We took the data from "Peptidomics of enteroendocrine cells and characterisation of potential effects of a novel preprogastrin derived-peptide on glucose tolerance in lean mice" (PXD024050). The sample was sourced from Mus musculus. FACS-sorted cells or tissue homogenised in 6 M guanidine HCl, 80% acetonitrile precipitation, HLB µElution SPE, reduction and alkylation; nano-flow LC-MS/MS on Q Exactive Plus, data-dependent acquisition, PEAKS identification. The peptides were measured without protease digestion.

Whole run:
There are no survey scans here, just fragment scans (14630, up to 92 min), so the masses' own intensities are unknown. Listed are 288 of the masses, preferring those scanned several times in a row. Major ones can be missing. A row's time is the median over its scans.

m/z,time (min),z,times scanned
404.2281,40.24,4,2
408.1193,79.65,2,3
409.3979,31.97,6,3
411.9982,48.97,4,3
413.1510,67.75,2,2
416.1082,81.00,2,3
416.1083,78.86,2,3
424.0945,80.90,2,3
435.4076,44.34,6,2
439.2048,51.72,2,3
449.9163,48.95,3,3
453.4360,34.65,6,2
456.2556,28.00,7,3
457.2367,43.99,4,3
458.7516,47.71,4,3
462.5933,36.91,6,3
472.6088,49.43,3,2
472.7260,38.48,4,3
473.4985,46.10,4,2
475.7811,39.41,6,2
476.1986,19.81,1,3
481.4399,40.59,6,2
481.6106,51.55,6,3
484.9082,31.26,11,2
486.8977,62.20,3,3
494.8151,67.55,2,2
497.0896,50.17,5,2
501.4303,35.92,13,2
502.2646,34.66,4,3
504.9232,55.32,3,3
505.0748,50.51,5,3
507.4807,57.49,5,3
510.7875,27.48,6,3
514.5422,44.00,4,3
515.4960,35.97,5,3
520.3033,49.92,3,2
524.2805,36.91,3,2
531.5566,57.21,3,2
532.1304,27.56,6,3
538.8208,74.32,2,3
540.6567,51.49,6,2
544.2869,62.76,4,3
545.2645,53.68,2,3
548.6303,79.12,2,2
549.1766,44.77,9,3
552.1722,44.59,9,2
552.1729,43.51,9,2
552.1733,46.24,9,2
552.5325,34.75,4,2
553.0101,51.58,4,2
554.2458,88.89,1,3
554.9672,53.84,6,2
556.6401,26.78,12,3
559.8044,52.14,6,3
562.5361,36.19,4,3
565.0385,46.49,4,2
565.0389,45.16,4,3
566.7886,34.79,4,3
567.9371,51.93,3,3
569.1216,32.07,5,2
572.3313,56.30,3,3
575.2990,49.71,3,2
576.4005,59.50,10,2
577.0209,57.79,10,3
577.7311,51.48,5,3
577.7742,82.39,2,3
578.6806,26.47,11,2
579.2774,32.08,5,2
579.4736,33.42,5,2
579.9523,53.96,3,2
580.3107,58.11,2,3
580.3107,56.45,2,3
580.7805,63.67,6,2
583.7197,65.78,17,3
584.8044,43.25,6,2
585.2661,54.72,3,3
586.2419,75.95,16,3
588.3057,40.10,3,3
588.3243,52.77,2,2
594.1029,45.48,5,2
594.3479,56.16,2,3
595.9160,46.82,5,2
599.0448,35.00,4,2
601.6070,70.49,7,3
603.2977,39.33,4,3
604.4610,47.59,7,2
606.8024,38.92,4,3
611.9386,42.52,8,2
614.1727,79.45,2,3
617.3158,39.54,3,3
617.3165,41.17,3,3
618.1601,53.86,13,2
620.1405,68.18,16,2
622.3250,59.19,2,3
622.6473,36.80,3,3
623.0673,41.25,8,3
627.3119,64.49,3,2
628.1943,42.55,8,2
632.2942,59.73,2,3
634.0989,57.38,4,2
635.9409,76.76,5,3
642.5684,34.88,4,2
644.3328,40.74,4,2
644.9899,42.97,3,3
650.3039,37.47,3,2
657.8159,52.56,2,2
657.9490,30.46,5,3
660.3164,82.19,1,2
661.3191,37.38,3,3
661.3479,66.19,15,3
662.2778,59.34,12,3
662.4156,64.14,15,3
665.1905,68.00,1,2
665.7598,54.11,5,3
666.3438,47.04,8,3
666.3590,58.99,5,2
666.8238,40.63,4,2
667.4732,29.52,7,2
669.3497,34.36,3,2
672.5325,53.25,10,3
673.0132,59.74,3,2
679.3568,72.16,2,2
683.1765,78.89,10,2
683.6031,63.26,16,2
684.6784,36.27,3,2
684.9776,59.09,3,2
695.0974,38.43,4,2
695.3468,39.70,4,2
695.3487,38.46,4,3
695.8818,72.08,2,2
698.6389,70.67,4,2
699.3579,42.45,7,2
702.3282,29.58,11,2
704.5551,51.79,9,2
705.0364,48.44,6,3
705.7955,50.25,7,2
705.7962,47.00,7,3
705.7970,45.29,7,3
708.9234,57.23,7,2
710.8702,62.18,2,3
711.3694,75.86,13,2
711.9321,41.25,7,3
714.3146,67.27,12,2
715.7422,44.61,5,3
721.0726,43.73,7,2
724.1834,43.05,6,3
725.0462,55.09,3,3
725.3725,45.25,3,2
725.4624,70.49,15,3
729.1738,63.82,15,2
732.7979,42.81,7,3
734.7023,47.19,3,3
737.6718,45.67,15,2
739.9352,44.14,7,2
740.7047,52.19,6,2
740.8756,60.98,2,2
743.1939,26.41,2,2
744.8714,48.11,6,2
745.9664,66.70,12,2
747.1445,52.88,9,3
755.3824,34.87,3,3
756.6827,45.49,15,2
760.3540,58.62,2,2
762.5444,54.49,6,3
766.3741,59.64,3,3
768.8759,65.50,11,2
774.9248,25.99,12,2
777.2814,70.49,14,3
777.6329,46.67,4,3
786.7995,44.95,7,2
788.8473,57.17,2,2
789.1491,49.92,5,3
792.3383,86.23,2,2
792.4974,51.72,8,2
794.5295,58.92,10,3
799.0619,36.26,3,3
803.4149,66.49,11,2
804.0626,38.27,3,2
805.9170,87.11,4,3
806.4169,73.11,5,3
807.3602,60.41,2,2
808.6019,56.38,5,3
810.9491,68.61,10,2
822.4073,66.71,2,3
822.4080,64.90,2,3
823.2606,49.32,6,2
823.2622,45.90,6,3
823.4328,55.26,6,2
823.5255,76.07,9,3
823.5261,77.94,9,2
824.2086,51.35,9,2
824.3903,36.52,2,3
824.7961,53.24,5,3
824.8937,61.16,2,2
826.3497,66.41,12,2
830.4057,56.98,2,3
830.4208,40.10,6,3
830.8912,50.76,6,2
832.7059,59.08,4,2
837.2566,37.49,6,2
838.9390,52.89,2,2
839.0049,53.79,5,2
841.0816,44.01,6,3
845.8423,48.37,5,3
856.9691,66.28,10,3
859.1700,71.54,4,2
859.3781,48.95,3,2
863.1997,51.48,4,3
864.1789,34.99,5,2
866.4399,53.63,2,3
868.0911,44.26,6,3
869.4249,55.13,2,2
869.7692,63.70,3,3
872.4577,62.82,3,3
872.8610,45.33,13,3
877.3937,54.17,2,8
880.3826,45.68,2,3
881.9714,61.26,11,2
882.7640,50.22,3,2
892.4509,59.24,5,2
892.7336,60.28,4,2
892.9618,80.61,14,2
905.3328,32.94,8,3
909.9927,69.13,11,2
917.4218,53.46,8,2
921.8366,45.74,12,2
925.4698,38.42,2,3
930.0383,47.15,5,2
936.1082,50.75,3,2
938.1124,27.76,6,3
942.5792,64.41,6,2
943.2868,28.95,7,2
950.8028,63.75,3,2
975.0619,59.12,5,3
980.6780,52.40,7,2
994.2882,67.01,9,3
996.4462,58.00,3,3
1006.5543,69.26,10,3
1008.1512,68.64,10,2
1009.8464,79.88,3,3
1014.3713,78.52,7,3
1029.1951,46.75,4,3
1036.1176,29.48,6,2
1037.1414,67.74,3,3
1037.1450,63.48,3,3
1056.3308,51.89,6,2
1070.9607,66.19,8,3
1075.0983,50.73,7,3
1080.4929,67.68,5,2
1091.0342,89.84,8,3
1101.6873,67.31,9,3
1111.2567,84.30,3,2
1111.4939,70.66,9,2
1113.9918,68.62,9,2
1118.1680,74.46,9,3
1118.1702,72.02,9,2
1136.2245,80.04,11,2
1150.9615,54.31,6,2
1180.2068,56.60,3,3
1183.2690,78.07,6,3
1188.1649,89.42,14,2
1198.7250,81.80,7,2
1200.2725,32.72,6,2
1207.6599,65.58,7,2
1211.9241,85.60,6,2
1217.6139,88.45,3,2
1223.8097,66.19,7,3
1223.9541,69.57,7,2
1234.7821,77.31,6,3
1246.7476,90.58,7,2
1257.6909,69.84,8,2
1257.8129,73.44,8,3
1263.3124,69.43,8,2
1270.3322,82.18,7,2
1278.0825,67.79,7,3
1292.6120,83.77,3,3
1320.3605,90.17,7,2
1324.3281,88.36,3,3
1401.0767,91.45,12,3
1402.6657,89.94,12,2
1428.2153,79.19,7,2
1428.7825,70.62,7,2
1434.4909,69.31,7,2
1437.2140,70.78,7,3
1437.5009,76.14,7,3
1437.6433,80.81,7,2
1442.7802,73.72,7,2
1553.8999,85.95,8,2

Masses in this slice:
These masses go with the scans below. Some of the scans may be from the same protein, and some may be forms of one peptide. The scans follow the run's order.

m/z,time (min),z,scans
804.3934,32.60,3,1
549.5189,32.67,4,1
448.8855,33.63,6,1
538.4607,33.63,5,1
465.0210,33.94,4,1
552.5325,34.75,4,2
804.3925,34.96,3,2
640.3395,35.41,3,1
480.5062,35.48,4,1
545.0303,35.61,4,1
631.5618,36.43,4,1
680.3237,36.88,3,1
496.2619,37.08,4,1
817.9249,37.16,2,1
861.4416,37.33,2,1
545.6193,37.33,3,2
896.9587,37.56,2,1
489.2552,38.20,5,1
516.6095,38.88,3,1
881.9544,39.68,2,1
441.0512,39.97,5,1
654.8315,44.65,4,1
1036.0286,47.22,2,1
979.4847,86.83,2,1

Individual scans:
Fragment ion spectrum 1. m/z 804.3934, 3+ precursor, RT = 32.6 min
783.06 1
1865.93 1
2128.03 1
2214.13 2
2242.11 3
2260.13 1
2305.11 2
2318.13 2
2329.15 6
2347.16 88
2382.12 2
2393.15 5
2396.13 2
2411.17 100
What each peak is:
y(18)+ 1865.93
precursor-CH4SO+++ 783.06
precursor+ 2411.17
Top candidate: MGSNRGASQAGM(+15.99)TGYGRPRQIIS
Assignment confidence: about even
Next best: M(+15.99)GSNRGASQAGMTGYGRPRQIIS [less likely]
Protein: Transgelin (Tagln, P37804), if the peptide is right

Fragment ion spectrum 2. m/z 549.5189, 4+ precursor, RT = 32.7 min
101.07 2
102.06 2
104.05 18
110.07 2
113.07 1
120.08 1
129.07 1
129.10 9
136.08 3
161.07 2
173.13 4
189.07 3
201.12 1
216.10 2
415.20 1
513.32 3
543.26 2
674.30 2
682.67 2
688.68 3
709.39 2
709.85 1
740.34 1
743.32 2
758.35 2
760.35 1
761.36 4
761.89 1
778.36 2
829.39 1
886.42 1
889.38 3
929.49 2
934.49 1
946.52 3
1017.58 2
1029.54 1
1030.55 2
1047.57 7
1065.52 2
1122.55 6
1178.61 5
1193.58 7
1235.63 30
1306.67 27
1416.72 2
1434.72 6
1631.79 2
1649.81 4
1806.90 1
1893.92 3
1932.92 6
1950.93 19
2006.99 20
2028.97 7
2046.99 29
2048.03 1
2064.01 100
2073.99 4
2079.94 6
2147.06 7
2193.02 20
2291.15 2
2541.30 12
What each peak is:
y(4)+ 513.32
y(8)+ 946.52
y(9)+ +T 1047.57
y(10)+ +M 1178.61
y(11)+ +G 1235.63
y(12)+ +A 1306.67
y(13)+ +Q 1434.72
y(16)+ +GAS 1649.81
y(19)+ +SNR 2006.99
y(20)+ +G 2064.01
y(20)+++ 688.68
b(2)+ +MG 189.07
b(7)+ 674.30
y(8)-NH3+ 929.49
y(9)-NH3+ 1030.55
y(13)-H2O+ 1416.72
y(20)-NH3+ 2046.99
b(8)-H2O+ 743.32
a(2)+ 161.07
int. GA 129.07
int. SQ 216.10
int. GSNR 415.20
immonium M 104.05
immonium Y 136.08
Top candidate: MGSNRGASQAGMTGYGRPRQI
Assignment confidence: almost certain
Protein: Transgelin (Tagln, P37804)

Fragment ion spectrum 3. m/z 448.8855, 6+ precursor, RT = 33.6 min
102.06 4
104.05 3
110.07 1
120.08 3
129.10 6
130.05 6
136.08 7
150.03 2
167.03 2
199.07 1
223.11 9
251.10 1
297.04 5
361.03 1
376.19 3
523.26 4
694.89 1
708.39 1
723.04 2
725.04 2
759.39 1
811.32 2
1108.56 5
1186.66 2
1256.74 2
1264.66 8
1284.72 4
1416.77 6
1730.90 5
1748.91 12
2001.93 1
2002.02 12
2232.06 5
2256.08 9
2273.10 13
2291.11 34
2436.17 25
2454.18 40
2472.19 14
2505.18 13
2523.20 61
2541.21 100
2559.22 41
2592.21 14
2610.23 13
What each peak is:
y(4)+ 376.19
y(5)+ +F 523.26
y(11)+ 1108.56
y(12)+ +R 1264.66
y(16)+ 1748.91
y(22)+ 2472.19
y(23)+ +S 2559.22
b(1)+ +(+42.01)-S 130.05
y(7)-NH3+ 759.39
y(16)-H2O+ 1730.90
y(18)-H2O+ 2002.02
y(21)-H2O+ 2291.11
y(22)-H2O+ 2454.18
y(23)-H2O+ 2541.21
b(2)-H2O+ 199.07
a(1)+ 102.06
int. SY-CO 223.11
int. SY 251.10
immonium F 120.08
immonium Y 136.08
Top candidate: (+42.01)-SSYSSDRDRGRDRGFGAPRFGGSR
Assignment confidence: highly likely
Protein: Probable ATP-dependent RNA helicase DDX5 (Ddx5, Q61656)

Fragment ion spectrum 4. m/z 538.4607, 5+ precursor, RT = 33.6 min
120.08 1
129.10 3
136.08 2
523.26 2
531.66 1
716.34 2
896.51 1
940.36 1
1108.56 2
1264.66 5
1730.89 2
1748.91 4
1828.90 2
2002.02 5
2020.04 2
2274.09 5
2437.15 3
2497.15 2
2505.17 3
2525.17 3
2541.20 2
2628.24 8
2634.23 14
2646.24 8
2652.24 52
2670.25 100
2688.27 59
Same neutral mass as scan 3, in a different charge state and at about the same time. The peaks in common include that scan's y(5)+, y(11)+, y(12)+ and y(16)+.
What each peak is:
y(5)+ 523.26
y(11)+ 1108.56
y(12)+ +R 1264.66
y(16)+ 1748.91
y(18)+ +RD 2020.04
b(8)+ 940.36
y(16)-H2O+ 1730.89
y(18)-H2O+ 2002.02
y(23)-H2O+ 2541.20
precursor+ 2688.27
immonium F 120.08
immonium Y 136.08
Top candidate: (+42.01)-SSYSSDRDRGRDRGFGAPRFGGSR
Assignment confidence: about even
Protein: Probable ATP-dependent RNA helicase DDX5 (Ddx5, Q61656), if the peptide is right

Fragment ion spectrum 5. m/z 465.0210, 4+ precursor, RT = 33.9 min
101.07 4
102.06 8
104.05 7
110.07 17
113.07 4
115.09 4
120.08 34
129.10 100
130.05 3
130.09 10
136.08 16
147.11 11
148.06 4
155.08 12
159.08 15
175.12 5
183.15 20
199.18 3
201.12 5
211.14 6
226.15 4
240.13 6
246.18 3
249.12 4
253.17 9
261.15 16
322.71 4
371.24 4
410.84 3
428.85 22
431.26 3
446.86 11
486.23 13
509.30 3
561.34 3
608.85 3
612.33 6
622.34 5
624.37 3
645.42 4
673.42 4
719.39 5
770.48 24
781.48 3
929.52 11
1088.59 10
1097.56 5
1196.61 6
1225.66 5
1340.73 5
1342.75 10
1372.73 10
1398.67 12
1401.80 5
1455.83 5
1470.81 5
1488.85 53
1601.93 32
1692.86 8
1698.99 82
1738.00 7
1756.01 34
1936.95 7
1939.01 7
What each peak is:
y(1)+ +K 147.11
y(2)+ +V 246.18
y(6)+ 673.42
y(7)+ +P 770.48
y(10)+ +FGN 1088.59
y(11)++ +K 608.85
y(13)+ +GK 1401.80
y(14)+ +S 1488.85
y(15)+ +L 1601.93
y(16)+ +P 1698.99
y(17)+ +G 1756.01
b(2)+ +TG 159.08
y(1)-H2O+ 129.10
y(1)-NH3+ 130.09
y(17)-H2O+ 1738.00
b(13)-H2O++ 612.33
int. GP 155.08
int. PL-CO 183.15
int. LS 201.12
int. PL 211.14
int. PGEKLV 624.37
immonium E 102.06
immonium F 120.08
Top candidate: TGPLSGKKFGNPGEKLVK
Assignment confidence: almost certain
Protein: Probable ATP-dependent RNA helicase DDX5 (Ddx5, Q61656)

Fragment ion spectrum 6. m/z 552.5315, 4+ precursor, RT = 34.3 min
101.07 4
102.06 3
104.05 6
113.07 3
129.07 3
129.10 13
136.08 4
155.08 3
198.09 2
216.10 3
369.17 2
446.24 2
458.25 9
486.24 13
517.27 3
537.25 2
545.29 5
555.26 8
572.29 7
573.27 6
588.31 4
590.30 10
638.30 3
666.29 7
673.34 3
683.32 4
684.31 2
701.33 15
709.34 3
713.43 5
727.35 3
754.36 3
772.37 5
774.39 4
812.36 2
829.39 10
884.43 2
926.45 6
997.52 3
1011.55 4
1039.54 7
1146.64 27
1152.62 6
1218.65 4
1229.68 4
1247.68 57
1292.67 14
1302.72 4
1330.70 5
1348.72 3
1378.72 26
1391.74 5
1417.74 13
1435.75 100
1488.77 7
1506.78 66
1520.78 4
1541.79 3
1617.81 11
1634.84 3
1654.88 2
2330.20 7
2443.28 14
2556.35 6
What each peak is:
y(6)+ 713.43
y(10)+ 1146.64
y(11)+ +T 1247.68
y(12)+ +M 1378.72
y(13)+ +G 1435.75
y(14)+ +A 1506.78
y(15)+ +Q 1634.84
b(5)+ 486.24
b(6)+ +S 573.27
b(7)+ +Q 701.33
b(8)+ +A 772.37
b(9)+ +G 829.39
y(11)-H2O+ 1229.68
y(13)-H2O+ 1417.74
y(14)-H2O+ 1488.77
y(15)-NH3+ 1617.81
b(6)-H2O+ 555.26
b(7)-H2O+ 683.32
b(7)-NH3+ 684.31
b(8)-H2O+ 754.36
b(9)-NH3+ 812.36
a(5)+ 458.25
a(7)+ 673.34
int. GA 129.07
int. SQ-H2O 198.09
int. SQ 216.10
immonium M 104.05
immonium Y 136.08
Top candidate: SNRGASQAGMTGYGRPRQIIS
Assignment confidence: highly likely
Protein: Transgelin (Tagln, P37804)

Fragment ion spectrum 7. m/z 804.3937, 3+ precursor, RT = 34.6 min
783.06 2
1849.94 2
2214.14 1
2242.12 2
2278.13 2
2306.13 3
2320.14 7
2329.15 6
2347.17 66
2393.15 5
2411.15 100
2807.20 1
What each peak is:
y(18)+ 1849.94
b(22)+ 2306.13
b(22)-CH4SO+ 2242.12
a(22)+ 2278.13
precursor-CH4SO+++ 783.06
precursor+ 2411.15
Top candidate: M(+15.99)GSNRGASQAGMTGYGRPRQIIS
Assignment confidence: about even
Next best: MGSNRGASQAGM(+15.99)TGYGRPRQIIS [less likely]
Protein: Transgelin (Tagln, P37804), if the peptide is right

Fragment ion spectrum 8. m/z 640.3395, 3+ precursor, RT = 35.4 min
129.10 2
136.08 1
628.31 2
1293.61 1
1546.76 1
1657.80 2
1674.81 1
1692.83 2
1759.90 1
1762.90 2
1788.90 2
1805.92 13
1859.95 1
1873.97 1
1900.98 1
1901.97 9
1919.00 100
What each peak is:
y(17)+ 1762.90
b(7)+ 628.31
b(13)+ 1293.61
b(15)+ +PR 1546.76
b(16)+ +Q 1674.81
b(16)-NH3+ 1657.80
precursor+ 1919.00
immonium Y 136.08
Top candidate: RGASQAGMTGYGRPRQII
Assignment confidence: highly likely
Protein: Transgelin (Tagln, P37804)

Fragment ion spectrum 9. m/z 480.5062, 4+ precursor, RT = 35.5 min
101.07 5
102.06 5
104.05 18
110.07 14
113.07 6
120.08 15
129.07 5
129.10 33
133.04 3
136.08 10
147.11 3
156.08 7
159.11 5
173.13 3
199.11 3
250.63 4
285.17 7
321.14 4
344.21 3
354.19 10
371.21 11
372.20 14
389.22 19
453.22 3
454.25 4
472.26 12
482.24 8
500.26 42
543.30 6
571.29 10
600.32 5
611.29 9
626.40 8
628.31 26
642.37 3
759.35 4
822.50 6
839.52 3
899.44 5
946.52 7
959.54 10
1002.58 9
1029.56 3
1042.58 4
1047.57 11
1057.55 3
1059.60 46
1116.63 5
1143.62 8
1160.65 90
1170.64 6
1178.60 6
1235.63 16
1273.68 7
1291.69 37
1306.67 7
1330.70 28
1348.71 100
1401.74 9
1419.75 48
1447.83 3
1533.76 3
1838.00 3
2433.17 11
What each peak is:
y(5)+ 626.40
y(7)+ +GR 839.52
y(8)+ +Y 1002.58
y(9)+ +G 1059.60
y(10)+ +T 1160.65
y(11)+ +M 1291.69
y(12)+ +G 1348.71
y(13)+ +A 1419.75
b(3)+ +RGA 285.17
b(4)+ +S 372.20
b(5)+ +Q 500.26
b(5)++ 250.63
b(6)+ +A 571.29
b(7)+ +G 628.31
b(8)+ +M 759.35
y(7)-NH3+ 822.50
y(9)-NH3+ 1042.58
y(10)-NH3+ 1143.62
y(11)-H2O+ 1273.68
y(12)-H2O+ 1330.70
y(13)-H2O+ 1401.74
b(4)-H2O+ 354.19
b(5)-H2O+ 482.24
b(7)-NH3+ 611.29
a(4)+ 344.21
a(5)+ 472.26
a(6)+ 543.30
a(7)+ 600.32
int. GA 129.07
immonium M 104.05
immonium Y 136.08
Top candidate: RGASQAGMTGYGRPRQII
Assignment confidence: almost certain
Protein: Transgelin (Tagln, P37804)

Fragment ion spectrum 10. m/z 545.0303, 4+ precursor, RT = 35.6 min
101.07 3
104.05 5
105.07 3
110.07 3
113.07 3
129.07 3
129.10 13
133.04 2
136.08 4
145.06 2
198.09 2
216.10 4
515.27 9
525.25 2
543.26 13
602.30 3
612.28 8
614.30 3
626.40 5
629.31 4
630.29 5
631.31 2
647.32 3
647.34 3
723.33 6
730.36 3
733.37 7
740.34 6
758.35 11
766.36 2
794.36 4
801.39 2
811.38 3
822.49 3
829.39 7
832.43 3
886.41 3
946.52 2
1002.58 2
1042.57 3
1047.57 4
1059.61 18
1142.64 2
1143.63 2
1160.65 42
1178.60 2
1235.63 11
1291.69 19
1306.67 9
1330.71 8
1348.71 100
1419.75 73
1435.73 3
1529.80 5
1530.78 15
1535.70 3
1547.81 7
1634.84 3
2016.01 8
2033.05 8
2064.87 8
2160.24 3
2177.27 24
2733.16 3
Compared with scan 9, the neutral mass is about 258.10 Da heavier. The peaks in common include scan 9's y(5)+, y(8)+, y(9)+, y(10)+, y(11)+, y(12)+ and y(13)+. Moved by the same mass: that scan's b(3)+ to 543.26 (b(6)+ here), b(4)+ to 630.29 (b(7)+ here), b(5)+ to 758.35 (b(8)+ here), b(6)+ to 829.39 (b(9)+ here), b(7)+ to 886.41 (b(10)+ here).
What each peak is:
y(5)+ 626.40
y(8)+ +YGR 1002.58
y(9)+ +G 1059.61
y(10)+ +T 1160.65
y(11)+ +M 1291.69
y(12)+ +G 1348.71
y(13)+ +A 1419.75
y(14)+ +Q 1547.81
y(15)+ +S 1634.84
y(19)+ 2033.05
b(2)+ +GS 145.06
b(6)+ 543.26
b(7)+ +S 630.29
b(8)+ +Q 758.35
b(9)+ +A 829.39
b(10)+ +G 886.41
y(7)-NH3+ 822.49
y(9)-NH3+ 1042.57
y(10)-H2O+ 1142.64
y(10)-NH3+ 1143.63
y(12)-H2O+ 1330.71
y(14)-H2O+ 1529.80
y(14)-NH3+ 1530.78
y(19)-NH3+ 2016.01
b(6)-H2O+ 525.25
b(7)-H2O+ 612.28
b(8)-H2O+ 740.34
b(9)-H2O+ 811.38
a(6)+ 515.27
a(7)+ 602.30
a(8)+ 730.36
a(9)+ 801.39
int. GA 129.07
int. SQ-H2O 198.09
int. SQ 216.10
immonium M 104.05
immonium Y 136.08
Top candidate: GSNRGASQAGMTGYGRPRQII
Assignment confidence: almost certain
Protein: Transgelin (Tagln, P37804)

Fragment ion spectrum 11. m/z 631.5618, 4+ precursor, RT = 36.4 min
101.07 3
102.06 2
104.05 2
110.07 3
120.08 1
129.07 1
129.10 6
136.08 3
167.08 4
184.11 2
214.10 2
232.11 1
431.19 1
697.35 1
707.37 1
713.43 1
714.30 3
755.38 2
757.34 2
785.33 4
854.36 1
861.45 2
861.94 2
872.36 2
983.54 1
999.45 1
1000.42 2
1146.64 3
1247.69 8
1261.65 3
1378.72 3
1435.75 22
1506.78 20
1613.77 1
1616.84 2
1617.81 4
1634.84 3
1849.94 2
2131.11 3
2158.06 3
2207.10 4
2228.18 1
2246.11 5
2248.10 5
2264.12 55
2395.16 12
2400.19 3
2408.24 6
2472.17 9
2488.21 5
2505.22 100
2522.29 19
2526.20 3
Compared with scan 6, the neutral mass is about 316.12 Da heavier. The peaks in common include scan 6's y(6)+, y(10)+, y(11)+, y(12)+, y(13)+, y(14)+ and y(15)+.
What each peak is:
y(6)+ 713.43
y(10)+ 1146.64
y(11)+ +T 1247.69
y(12)+ +M 1378.72
y(13)+ +G 1435.75
y(14)+ +A 1506.78
y(15)+ +Q 1634.84
y(16)++ +S 861.45
y(18)+ +GA 1849.94
y(20)+++ +NR 707.37
y(21)+ +S 2207.10
y(22)+ +G 2264.12
y(22)+++ 755.38
y(23)+ +M 2395.16
y(15)-H2O+ 1616.84
y(15)-NH3+ 1617.81
y(22)-H2O+ 2246.11
b(7)-NH3+ 714.30
b(8)-NH3+ 785.33
b(9)-NH3+ 872.36
b(10)-H2O+ 999.45
b(10)-NH3+ 1000.42
b(23)-H2O+ 2400.19
a(1)+ 101.07
a(2)+ 232.11
int. GA 129.07
immonium M 104.05
immonium Y 136.08
Top candidate: QMGSNRGASQAGMTGYGRPRQIIS
Assignment confidence: almost certain
Protein: Transgelin (Tagln, P37804)

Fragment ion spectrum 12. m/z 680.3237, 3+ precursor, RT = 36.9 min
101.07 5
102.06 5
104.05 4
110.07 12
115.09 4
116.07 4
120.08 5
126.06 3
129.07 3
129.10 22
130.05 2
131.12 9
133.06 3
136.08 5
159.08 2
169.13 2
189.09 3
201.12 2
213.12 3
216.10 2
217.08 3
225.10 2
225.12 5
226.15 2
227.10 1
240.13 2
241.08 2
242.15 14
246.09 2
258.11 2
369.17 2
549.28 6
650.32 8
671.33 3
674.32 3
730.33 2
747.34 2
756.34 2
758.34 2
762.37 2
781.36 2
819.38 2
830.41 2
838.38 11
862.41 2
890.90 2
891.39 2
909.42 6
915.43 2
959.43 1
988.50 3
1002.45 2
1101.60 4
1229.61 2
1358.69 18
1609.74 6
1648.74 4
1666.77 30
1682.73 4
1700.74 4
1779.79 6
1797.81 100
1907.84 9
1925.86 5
What each peak is:
y(1)+ +P 116.07
y(5)+ 549.28
y(6)+ +T 650.32
y(7)+ +M 781.36
y(8)+ +G 838.38
y(9)+ +A 909.42
y(16)+ 1609.74
y(17)+ +G 1666.77
y(18)+ +M 1797.81
y(19)+ +Q 1925.86
b(2)+ +LQ 242.15
b(9)+ 915.43
y(17)-H2O+ 1648.74
y(18)-H2O+ 1779.79
y(18)-NH3++ 890.90
y(19)-H2O+ 1907.84
b(2)-NH3+ 225.12
precursor-H2O+++ 674.32
int. GA 129.07
int. AS 159.08
int. SQ 216.10
immonium M 104.05
immonium Y 136.08
Top candidate: LQMGSNRGASQAGMTGYGRP
Assignment confidence: almost certain
Protein: Transgelin (Tagln, P37804)

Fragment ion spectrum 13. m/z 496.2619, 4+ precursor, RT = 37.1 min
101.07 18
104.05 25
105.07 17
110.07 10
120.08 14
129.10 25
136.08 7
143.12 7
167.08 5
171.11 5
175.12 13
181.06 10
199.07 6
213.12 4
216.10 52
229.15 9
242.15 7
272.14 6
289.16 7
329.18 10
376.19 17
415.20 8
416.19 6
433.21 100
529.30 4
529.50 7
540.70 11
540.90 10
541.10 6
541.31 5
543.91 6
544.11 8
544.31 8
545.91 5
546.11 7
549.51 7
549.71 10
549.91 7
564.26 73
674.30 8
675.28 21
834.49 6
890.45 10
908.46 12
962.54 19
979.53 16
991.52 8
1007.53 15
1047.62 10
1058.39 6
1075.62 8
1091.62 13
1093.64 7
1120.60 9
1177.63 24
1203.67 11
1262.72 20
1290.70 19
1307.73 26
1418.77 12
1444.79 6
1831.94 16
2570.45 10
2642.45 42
What each peak is:
y(1)+ +R 175.12
y(2)+ +N 289.16
y(3)+ +S 376.19
y(4)+ +G 433.21
y(5)+ +M 564.26
b(2)+ +SQ 216.10
b(3)+ +L 329.18
b(8)+ 908.46
b(9)+ +V 1007.53
b(10)+ +I 1120.60
b(11)+ +G 1177.63
b(12)+ +L 1290.70
b(13)+ +Q 1418.77
y(2)-NH3+ 272.14
y(4)-H2O+ 415.20
y(4)-NH3+ 416.19
y(6)-H2O+ 674.30
b(2)-NH3+ 199.07
b(8)-H2O+ 890.45
a(9)+ 979.53
a(12)+ 1262.72
precursor++ 991.52
int. IG-CO 143.12
int. IG 171.11
int. QL 242.15
immonium Q 101.07
immonium M 104.05
immonium H 110.07
Top candidate: SQLQEGKHVIGLQMGSNR
Assignment confidence: almost certain
Protein: Transgelin (Tagln, P37804)

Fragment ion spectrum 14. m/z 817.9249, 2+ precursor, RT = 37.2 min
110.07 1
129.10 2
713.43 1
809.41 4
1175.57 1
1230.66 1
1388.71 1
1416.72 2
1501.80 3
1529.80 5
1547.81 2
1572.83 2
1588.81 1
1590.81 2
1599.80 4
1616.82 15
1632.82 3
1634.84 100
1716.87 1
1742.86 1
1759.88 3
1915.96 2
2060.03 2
What each peak is:
y(6)+ 713.43
b(11)+ 1175.57
b(13)+ +QI 1416.72
b(14)+ +I 1529.80
y(11)-NH3+ 1230.66
a(13)+ 1388.71
a(14)+ 1501.80
precursor-NH3++ 809.41
precursor+ 1634.84
Top candidate: QAGMTGYGRPRQIIS
Assignment confidence: highly likely
Protein: Transgelin (Tagln, P37804)

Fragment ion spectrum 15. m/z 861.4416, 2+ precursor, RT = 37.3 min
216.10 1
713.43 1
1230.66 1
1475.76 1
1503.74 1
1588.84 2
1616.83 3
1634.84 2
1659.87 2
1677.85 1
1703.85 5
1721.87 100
Compared with scan 14, the neutral mass is about 87.03 Da heavier. Shared peaks include that scan's y(6)+. Shifted by that mass: that scan's b(13)+ to 1503.74 (b(14)+ here), b(14)+ to 1616.83 (b(15)+ here).
What each peak is:
y(6)+ 713.43
y(15)+ 1634.84
b(2)+ +SQ 216.10
b(14)+ 1503.74
b(15)+ +I 1616.83
y(11)-NH3+ 1230.66
a(14)+ 1475.76
a(15)+ 1588.84
precursor+ 1721.87
Top candidate: SQAGMTGYGRPRQIIS
Assignment confidence: highly likely
Protein: Transgelin (Tagln, P37804)

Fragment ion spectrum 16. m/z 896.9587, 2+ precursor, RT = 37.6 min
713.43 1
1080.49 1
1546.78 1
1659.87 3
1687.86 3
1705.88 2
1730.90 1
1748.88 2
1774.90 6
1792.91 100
What each peak is:
y(6)+ 713.43
b(11)+ 1080.49
b(16)+ 1687.86
a(16)+ 1659.87
precursor+ 1792.91
Top candidate: ASQAGMTGYGRPRQIIS
Assignment confidence: about even
Protein: Transgelin (Tagln, P37804), if the peptide is right

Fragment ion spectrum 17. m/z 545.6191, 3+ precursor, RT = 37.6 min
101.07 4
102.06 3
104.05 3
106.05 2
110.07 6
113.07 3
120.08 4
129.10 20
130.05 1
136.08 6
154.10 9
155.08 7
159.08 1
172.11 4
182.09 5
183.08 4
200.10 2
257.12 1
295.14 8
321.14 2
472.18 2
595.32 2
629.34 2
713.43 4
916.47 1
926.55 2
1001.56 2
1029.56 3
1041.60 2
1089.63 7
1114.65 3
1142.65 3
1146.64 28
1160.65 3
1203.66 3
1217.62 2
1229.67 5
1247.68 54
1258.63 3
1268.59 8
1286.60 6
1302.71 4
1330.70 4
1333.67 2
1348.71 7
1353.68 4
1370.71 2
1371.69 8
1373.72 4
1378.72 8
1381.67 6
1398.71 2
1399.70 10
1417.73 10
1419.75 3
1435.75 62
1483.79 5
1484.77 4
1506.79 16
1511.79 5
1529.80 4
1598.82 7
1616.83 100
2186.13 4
Compared with scan 6, this peptide measures about 572.26 Da lighter. Recurring here: that scan's y(6)+, y(10)+, y(11)+, y(12)+, y(13)+ and y(14)+. Moved by the same mass: that scan's b(9)+ to 257.12 (b(3)+ here).
What each peak is:
y(1)+ +S 106.05
y(6)+ 713.43
y(8)+ +GR 926.55
y(10)+ +GY 1146.64
y(11)+ +T 1247.68
y(12)+ +M 1378.72
y(13)+ +G 1435.75
y(14)+ +A 1506.79
b(2)+ +QA 200.10
b(3)+ +G 257.12
b(14)+ 1529.80
y(11)-H2O+ 1229.67
y(13)-H2O+ 1417.73
b(2)-H2O+ 182.09
b(2)-NH3+ 183.08
b(5)-NH3+ 472.18
b(12)-NH3+ 1286.60
b(13)-H2O+ 1398.71
b(13)-NH3+ 1399.70
b(14)-H2O+ 1511.79
a(1)+ 101.07
a(2)+ 172.11
int. TG 159.08
immonium M 104.05
immonium Y 136.08
Top candidate: QAGMTGYGRPRQIIS
Assignment confidence: almost certain
Protein: Transgelin (Tagln, P37804)

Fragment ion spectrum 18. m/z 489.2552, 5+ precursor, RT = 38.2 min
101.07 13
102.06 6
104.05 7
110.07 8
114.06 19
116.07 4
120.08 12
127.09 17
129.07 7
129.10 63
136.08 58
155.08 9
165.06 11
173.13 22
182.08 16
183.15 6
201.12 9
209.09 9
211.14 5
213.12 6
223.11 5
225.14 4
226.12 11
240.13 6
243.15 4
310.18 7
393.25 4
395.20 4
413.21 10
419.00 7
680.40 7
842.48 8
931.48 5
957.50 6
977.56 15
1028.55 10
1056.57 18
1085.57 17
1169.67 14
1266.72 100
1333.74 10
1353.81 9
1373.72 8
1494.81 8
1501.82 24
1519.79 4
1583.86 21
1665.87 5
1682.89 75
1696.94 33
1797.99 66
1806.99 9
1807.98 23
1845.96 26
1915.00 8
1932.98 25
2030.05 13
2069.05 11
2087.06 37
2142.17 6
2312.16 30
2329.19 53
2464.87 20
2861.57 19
What each peak is:
y(1)+ +Y 182.08
y(2)+ +K 310.18
y(5)+ +IEK 680.40
y(12)+ 1494.81
y(14)+ +GM 1682.89
y(15)+ +Y 1845.96
y(16)+ +S 1932.98
y(17)+ +P 2030.05
y(18)+ +G 2087.06
y(20)+ +NK 2329.19
b(1)+ +(+42.01)-A 114.06
b(4)+ +NKG 413.21
y(14)-NH3+ 1665.87
y(16)-H2O+ 1915.00
y(18)-H2O+ 2069.05
y(20)-NH3+ 2312.16
b(4)-H2O+ 395.20
immonium E 102.06
immonium M 104.05
immonium Y 136.08
Top candidate: (+42.01)-ANKGPSYGMSREVQSKIEKKY
Assignment confidence: almost certain
Protein: Transgelin (Tagln, P37804)

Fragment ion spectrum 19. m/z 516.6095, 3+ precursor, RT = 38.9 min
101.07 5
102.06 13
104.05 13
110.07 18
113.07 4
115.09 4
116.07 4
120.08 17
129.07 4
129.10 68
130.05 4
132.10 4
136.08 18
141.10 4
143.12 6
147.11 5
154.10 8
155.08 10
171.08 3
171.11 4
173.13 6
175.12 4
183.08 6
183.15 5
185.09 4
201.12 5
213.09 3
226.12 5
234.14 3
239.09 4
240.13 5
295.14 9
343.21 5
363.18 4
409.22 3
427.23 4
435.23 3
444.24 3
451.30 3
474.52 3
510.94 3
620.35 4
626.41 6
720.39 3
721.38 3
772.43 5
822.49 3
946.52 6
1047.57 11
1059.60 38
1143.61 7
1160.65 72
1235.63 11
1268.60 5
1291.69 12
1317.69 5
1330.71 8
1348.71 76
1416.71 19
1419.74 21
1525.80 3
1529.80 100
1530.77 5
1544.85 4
Relative to scan 17, this peptide measures about 87.03 Da lighter. Shifted by that mass: scan 17's y(10)+ to 1059.60 (y(9)+ here), y(11)+ to 1160.65 (y(10)+ here), y(12)+ to 1291.69 (y(11)+ here), y(13)+ to 1348.71 (y(12)+ here), y(14)+ to 1419.74 (y(13)+ here).
What each peak is:
y(1)+ +I 132.10
y(9)+ 1059.60
y(10)+ +T 1160.65
y(11)+ +M 1291.69
y(12)+ +G 1348.71
y(13)+ +A 1419.74
b(13)+ 1416.71
y(7)-NH3+ 822.49
y(12)-H2O+ 1330.71
b(2)-NH3+ 183.08
precursor-NH3+++ 510.94
int. AG 129.07
immonium M 104.05
immonium Y 136.08
Top candidate: QAGMTGYGRPRQII
Assignment confidence: almost certain
Protein: Transgelin (Tagln, P37804)

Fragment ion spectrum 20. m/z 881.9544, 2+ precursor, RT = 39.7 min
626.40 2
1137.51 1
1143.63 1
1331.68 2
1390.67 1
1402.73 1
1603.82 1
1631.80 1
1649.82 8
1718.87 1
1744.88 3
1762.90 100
What each peak is:
y(5)+ 626.40
b(12)+ 1137.51
b(14)+ +PR 1390.67
b(16)+ +QI 1631.80
y(10)-NH3+ 1143.63
y(12)-NH3+ 1331.68
y(13)-NH3+ 1402.73
a(16)+ 1603.82
precursor+ 1762.90
Top candidate: GASQAGMTGYGRPRQII
Assignment confidence: about even
Protein: Transgelin (Tagln, P37804), if the peptide is right

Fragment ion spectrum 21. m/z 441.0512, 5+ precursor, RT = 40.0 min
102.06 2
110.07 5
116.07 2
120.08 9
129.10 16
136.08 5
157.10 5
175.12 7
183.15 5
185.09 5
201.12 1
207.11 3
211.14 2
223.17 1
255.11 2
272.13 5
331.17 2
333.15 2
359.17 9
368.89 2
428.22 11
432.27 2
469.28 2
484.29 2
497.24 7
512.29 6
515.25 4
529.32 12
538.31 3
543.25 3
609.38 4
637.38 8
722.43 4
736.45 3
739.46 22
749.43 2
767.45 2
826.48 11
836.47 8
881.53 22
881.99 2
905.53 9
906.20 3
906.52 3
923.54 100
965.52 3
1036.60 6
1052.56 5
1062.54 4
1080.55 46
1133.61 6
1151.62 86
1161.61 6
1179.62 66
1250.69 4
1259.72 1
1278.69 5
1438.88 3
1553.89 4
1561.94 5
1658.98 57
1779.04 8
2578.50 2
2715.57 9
What each peak is:
y(1)+ +R 175.12
y(3)+ +TR 432.27
y(4)+ +P 529.32
y(6)+ +PL 739.46
y(7)+ +S 826.48
y(8)+ +P 923.54
y(14)+ 1561.94
y(15)+ +P 1658.98
b(2)+ +DR 272.13
b(3)+ +S 359.17
b(5)+ +PS 543.25
b(10)+ 1080.55
b(11)+ +V 1179.62
b(12)+ +V 1278.69
y(4)-NH3+ 512.29
y(6)-NH3+ 722.43
y(8)-H2O+ 905.53
y(8)-NH3+ 906.52
b(2)-NH3+ 255.11
b(10)-H2O+ 1062.54
b(11)-H2O+ 1161.61
a(3)+ 331.17
a(5)+ 515.25
a(10)+ 1052.56
a(11)+ 1151.62
a(12)+ 1250.69
int. SP-CO 157.10
int. PL-CO 183.15
int. SP 185.09
int. PL 211.14
int. RSPS 428.22
int. PLRGN 538.31
int. PLRGNV 637.38
Top candidate: DRSPSPLRGNVVPSPLPTRR
Assignment confidence: almost certain
Protein: Calcium-regulated heat stable protein 1 (Carhsp1, Q9CR86)

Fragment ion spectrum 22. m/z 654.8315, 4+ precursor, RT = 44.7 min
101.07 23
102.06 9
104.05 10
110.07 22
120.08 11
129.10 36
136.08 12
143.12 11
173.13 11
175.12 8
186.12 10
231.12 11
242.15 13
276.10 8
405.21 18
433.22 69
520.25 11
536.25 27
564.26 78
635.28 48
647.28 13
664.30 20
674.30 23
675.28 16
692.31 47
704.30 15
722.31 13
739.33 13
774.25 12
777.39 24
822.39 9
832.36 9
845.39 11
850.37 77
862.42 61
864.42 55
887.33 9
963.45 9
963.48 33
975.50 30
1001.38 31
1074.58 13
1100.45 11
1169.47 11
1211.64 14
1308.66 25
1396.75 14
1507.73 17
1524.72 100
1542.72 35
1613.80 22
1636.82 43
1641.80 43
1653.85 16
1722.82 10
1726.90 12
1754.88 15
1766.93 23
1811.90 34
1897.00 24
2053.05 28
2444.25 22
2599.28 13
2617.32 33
Against scan 13, the neutral mass is about 634.28 Da heavier. Shared peaks include that scan's y(1)+, y(4)+ and y(5)+. Shifted by that mass: scan 13's b(2)+ to 850.37 (b(7)+ here), b(3)+ to 963.45 (b(8)+ here), b(8)+ to 1542.72 (b(13)+ here), b(9)+ to 1641.80 (b(14)+ here), b(10)+ to 1754.88 (b(15)+ here).
What each peak is:
y(1)+ +R 175.12
y(4)+ +GSN 433.22
y(5)+ +M 564.26
y(6)+ +Q 692.31
y(8)+ +GL 862.42
y(9)+ +I 975.50
y(10)+ +V 1074.58
y(11)+ +H 1211.64
y(13)+ +GK 1396.75
y(15)+ +QE 1653.85
y(16)+ +L 1766.93
b(4)+ 520.25
b(5)+ +D 635.28
b(6)+ +S 722.31
b(7)+ +Q 850.37
b(8)+ +L 963.45
b(13)+ 1542.72
b(14)+ +V 1641.80
b(15)+ +I 1754.88
b(16)+ +G 1811.90
b(18)+ +LQ 2053.05
y(6)-H2O+ 674.30
y(6)-NH3+ 675.28
y(8)-NH3+ 845.39
y(15)-NH3+ 1636.82
b(6)-H2O+ 704.30
b(7)-H2O+ 832.36
b(13)-H2O+ 1524.72
a(14)+ 1613.80
int. GK 186.12
int. QL 242.15
int. MGS 276.10
immonium Q 101.07
immonium E 102.06
immonium M 104.05
immonium H 110.07
immonium F 120.08
Top candidate: RDFTDSQLQEGKHVIGLQMGSNR
Assignment confidence: almost certain
Protein: Transgelin (Tagln, P37804)

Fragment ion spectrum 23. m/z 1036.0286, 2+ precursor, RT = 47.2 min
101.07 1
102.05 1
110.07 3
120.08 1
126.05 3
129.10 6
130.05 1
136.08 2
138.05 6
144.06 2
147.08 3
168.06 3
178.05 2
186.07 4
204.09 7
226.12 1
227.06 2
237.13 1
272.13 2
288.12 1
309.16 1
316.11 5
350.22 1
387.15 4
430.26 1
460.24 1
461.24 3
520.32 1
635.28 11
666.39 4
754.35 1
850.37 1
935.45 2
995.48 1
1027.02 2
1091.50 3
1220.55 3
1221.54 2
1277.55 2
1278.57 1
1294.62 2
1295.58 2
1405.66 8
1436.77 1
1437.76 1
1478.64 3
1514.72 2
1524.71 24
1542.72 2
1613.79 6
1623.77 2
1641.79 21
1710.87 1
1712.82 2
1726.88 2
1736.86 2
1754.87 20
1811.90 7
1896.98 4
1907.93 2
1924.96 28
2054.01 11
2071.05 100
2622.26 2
Against scan 22, this peptide measures about 545.25 Da lighter. Recurring here: scan 22's b(5)+, b(7)+, b(13)+, b(14)+, b(15)+ and b(16)+. Shifted by that mass: scan 22's y(11)+ to 666.39 (y(6)+ here).
What each peak is:
y(1)+ +Q 147.08
y(4)+ +IGL 430.26
y(6)+ +HV 666.39
y(13)+ 1436.77
b(2)+ +RD 272.13
b(5)+ +FTD 635.28
b(7)+ +SQ 850.37
b(9)+ +LQ 1091.50
b(10)+ +E 1220.55
b(12)+ +GK 1405.66
b(13)+ +H 1542.72
b(14)+ +V 1641.79
b(15)+ +I 1754.87
b(16)+ +G 1811.90
b(17)+ +L 1924.96
y(1)-NH3+ 130.05
b(13)-H2O+ 1524.71
b(14)-H2O+ 1623.77
b(15)-H2O+ 1736.86
b(17)-NH3+ 1907.93
a(13)+ 1514.72
a(14)+ 1613.79
a(15)+ 1726.88
a(17)+ 1896.98
precursor-H2O++ 1027.02
precursor+ 2071.05
int. HV 237.13
int. HVI 350.22
immonium Q 101.07
immonium E 102.05
immonium H 110.07
immonium F 120.08
Top candidate: RDFTDSQLQEGKHVIGLQ
Assignment confidence: almost certain
Protein: Transgelin (Tagln, P37804)

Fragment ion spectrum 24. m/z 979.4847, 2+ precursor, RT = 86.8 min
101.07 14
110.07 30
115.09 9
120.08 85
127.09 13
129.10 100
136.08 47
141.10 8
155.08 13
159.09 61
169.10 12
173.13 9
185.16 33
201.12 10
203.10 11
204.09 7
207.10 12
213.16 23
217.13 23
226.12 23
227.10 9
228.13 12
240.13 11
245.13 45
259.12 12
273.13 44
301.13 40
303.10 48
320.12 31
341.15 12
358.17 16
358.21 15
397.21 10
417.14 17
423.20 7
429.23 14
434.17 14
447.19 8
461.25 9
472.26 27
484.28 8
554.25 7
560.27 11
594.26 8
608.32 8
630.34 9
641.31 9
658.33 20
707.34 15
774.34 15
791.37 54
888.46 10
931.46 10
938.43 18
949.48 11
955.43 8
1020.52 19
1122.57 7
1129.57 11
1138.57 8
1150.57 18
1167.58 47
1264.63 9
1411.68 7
What each peak is:
y(2)+ +WD 320.12
y(3)+ +N 434.17
y(6)+ +PFI 791.37
y(7)+ +F 938.43
b(2)+ +VI 213.16
b(4)+ +TD 429.23
b(5)+ +M 560.27
b(6)+ +F 707.34
b(8)+ +KN 949.48
b(9)+ +A 1020.52
b(10)+ +F 1167.58
b(11)+ +P 1264.63
y(3)-NH3+ 417.14
y(6)-NH3+ 774.34
a(2)+ 185.16
int. PFI 358.21
int. PFIN 472.26
int. PFINW 658.33
immonium F 120.08
immonium W 159.09
Top candidate: VITDMFKNAFPFINWD
Assignment confidence: highly likely
Protein: Keratinocyte differentiation-associated protein (Krtdap, Q3V2T4) (or a close relative)

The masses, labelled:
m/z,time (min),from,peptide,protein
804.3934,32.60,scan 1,MGSNRGASQAGM(+15.99)TGYGRPRQIIS (only a guess),"Tagln, if the peptide is right"
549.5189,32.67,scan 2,MGSNRGASQAGMTGYGRPRQI,Tagln
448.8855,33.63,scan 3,(+42.01)-SSYSSDRDRGRDRGFGAPRFGGSR,Ddx5
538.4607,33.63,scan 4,(+42.01)-SSYSSDRDRGRDRGFGAPRFGGSR (uncertain),"Ddx5, if the peptide is right"
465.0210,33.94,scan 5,TGPLSGKKFGNPGEKLVK,Ddx5
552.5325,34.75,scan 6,SNRGASQAGMTGYGRPRQIIS,Tagln
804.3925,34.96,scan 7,M(+15.99)GSNRGASQAGMTGYGRPRQIIS (uncertain),"Tagln, if the peptide is right"
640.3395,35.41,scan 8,RGASQAGMTGYGRPRQII,Tagln
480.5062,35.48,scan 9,RGASQAGMTGYGRPRQII,Tagln
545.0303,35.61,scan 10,GSNRGASQAGMTGYGRPRQII,Tagln
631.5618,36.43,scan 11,QMGSNRGASQAGMTGYGRPRQIIS,Tagln
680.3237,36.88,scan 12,LQMGSNRGASQAGMTGYGRP,Tagln
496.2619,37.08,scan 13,SQLQEGKHVIGLQMGSNR,Tagln
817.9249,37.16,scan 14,QAGMTGYGRPRQIIS,Tagln
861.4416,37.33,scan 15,SQAGMTGYGRPRQIIS,Tagln
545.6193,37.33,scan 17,QAGMTGYGRPRQIIS,Tagln
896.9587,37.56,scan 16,ASQAGMTGYGRPRQIIS (uncertain),"Tagln, if the peptide is right"
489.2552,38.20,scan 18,(+42.01)-ANKGPSYGMSREVQSKIEKKY,Tagln
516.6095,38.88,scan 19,QAGMTGYGRPRQII,Tagln
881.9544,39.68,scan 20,GASQAGMTGYGRPRQII (uncertain),"Tagln, if the peptide is right"
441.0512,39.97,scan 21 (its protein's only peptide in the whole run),DRSPSPLRGNVVPSPLPTRR,Carhsp1 (rests on one peptide)
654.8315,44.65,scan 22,RDFTDSQLQEGKHVIGLQMGSNR,Tagln
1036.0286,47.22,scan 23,RDFTDSQLQEGKHVIGLQ,Tagln
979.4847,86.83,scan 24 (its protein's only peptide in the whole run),VITDMFKNAFPFINWD,Krtdap (or a close relative) (rests on one peptide)

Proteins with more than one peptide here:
- Scans 2, 6, 8, 9, 10, 11, 12, 13, 14, 15, 17, 18, 19, 22 and 23: 13 peptides of Transgelin (Tagln, P37804). These scans cover residues 2-22 and 161-201 of its 201 residues. Scans 1, 7, 16 and 20 may belong here too.
- Scans 3 and 5: 2 peptides of Probable ATP-dependent RNA helicase DDX5 (Ddx5, Q61656). These scans cover residues 2-43 of its 614 residues. Scan 4 may belong here too.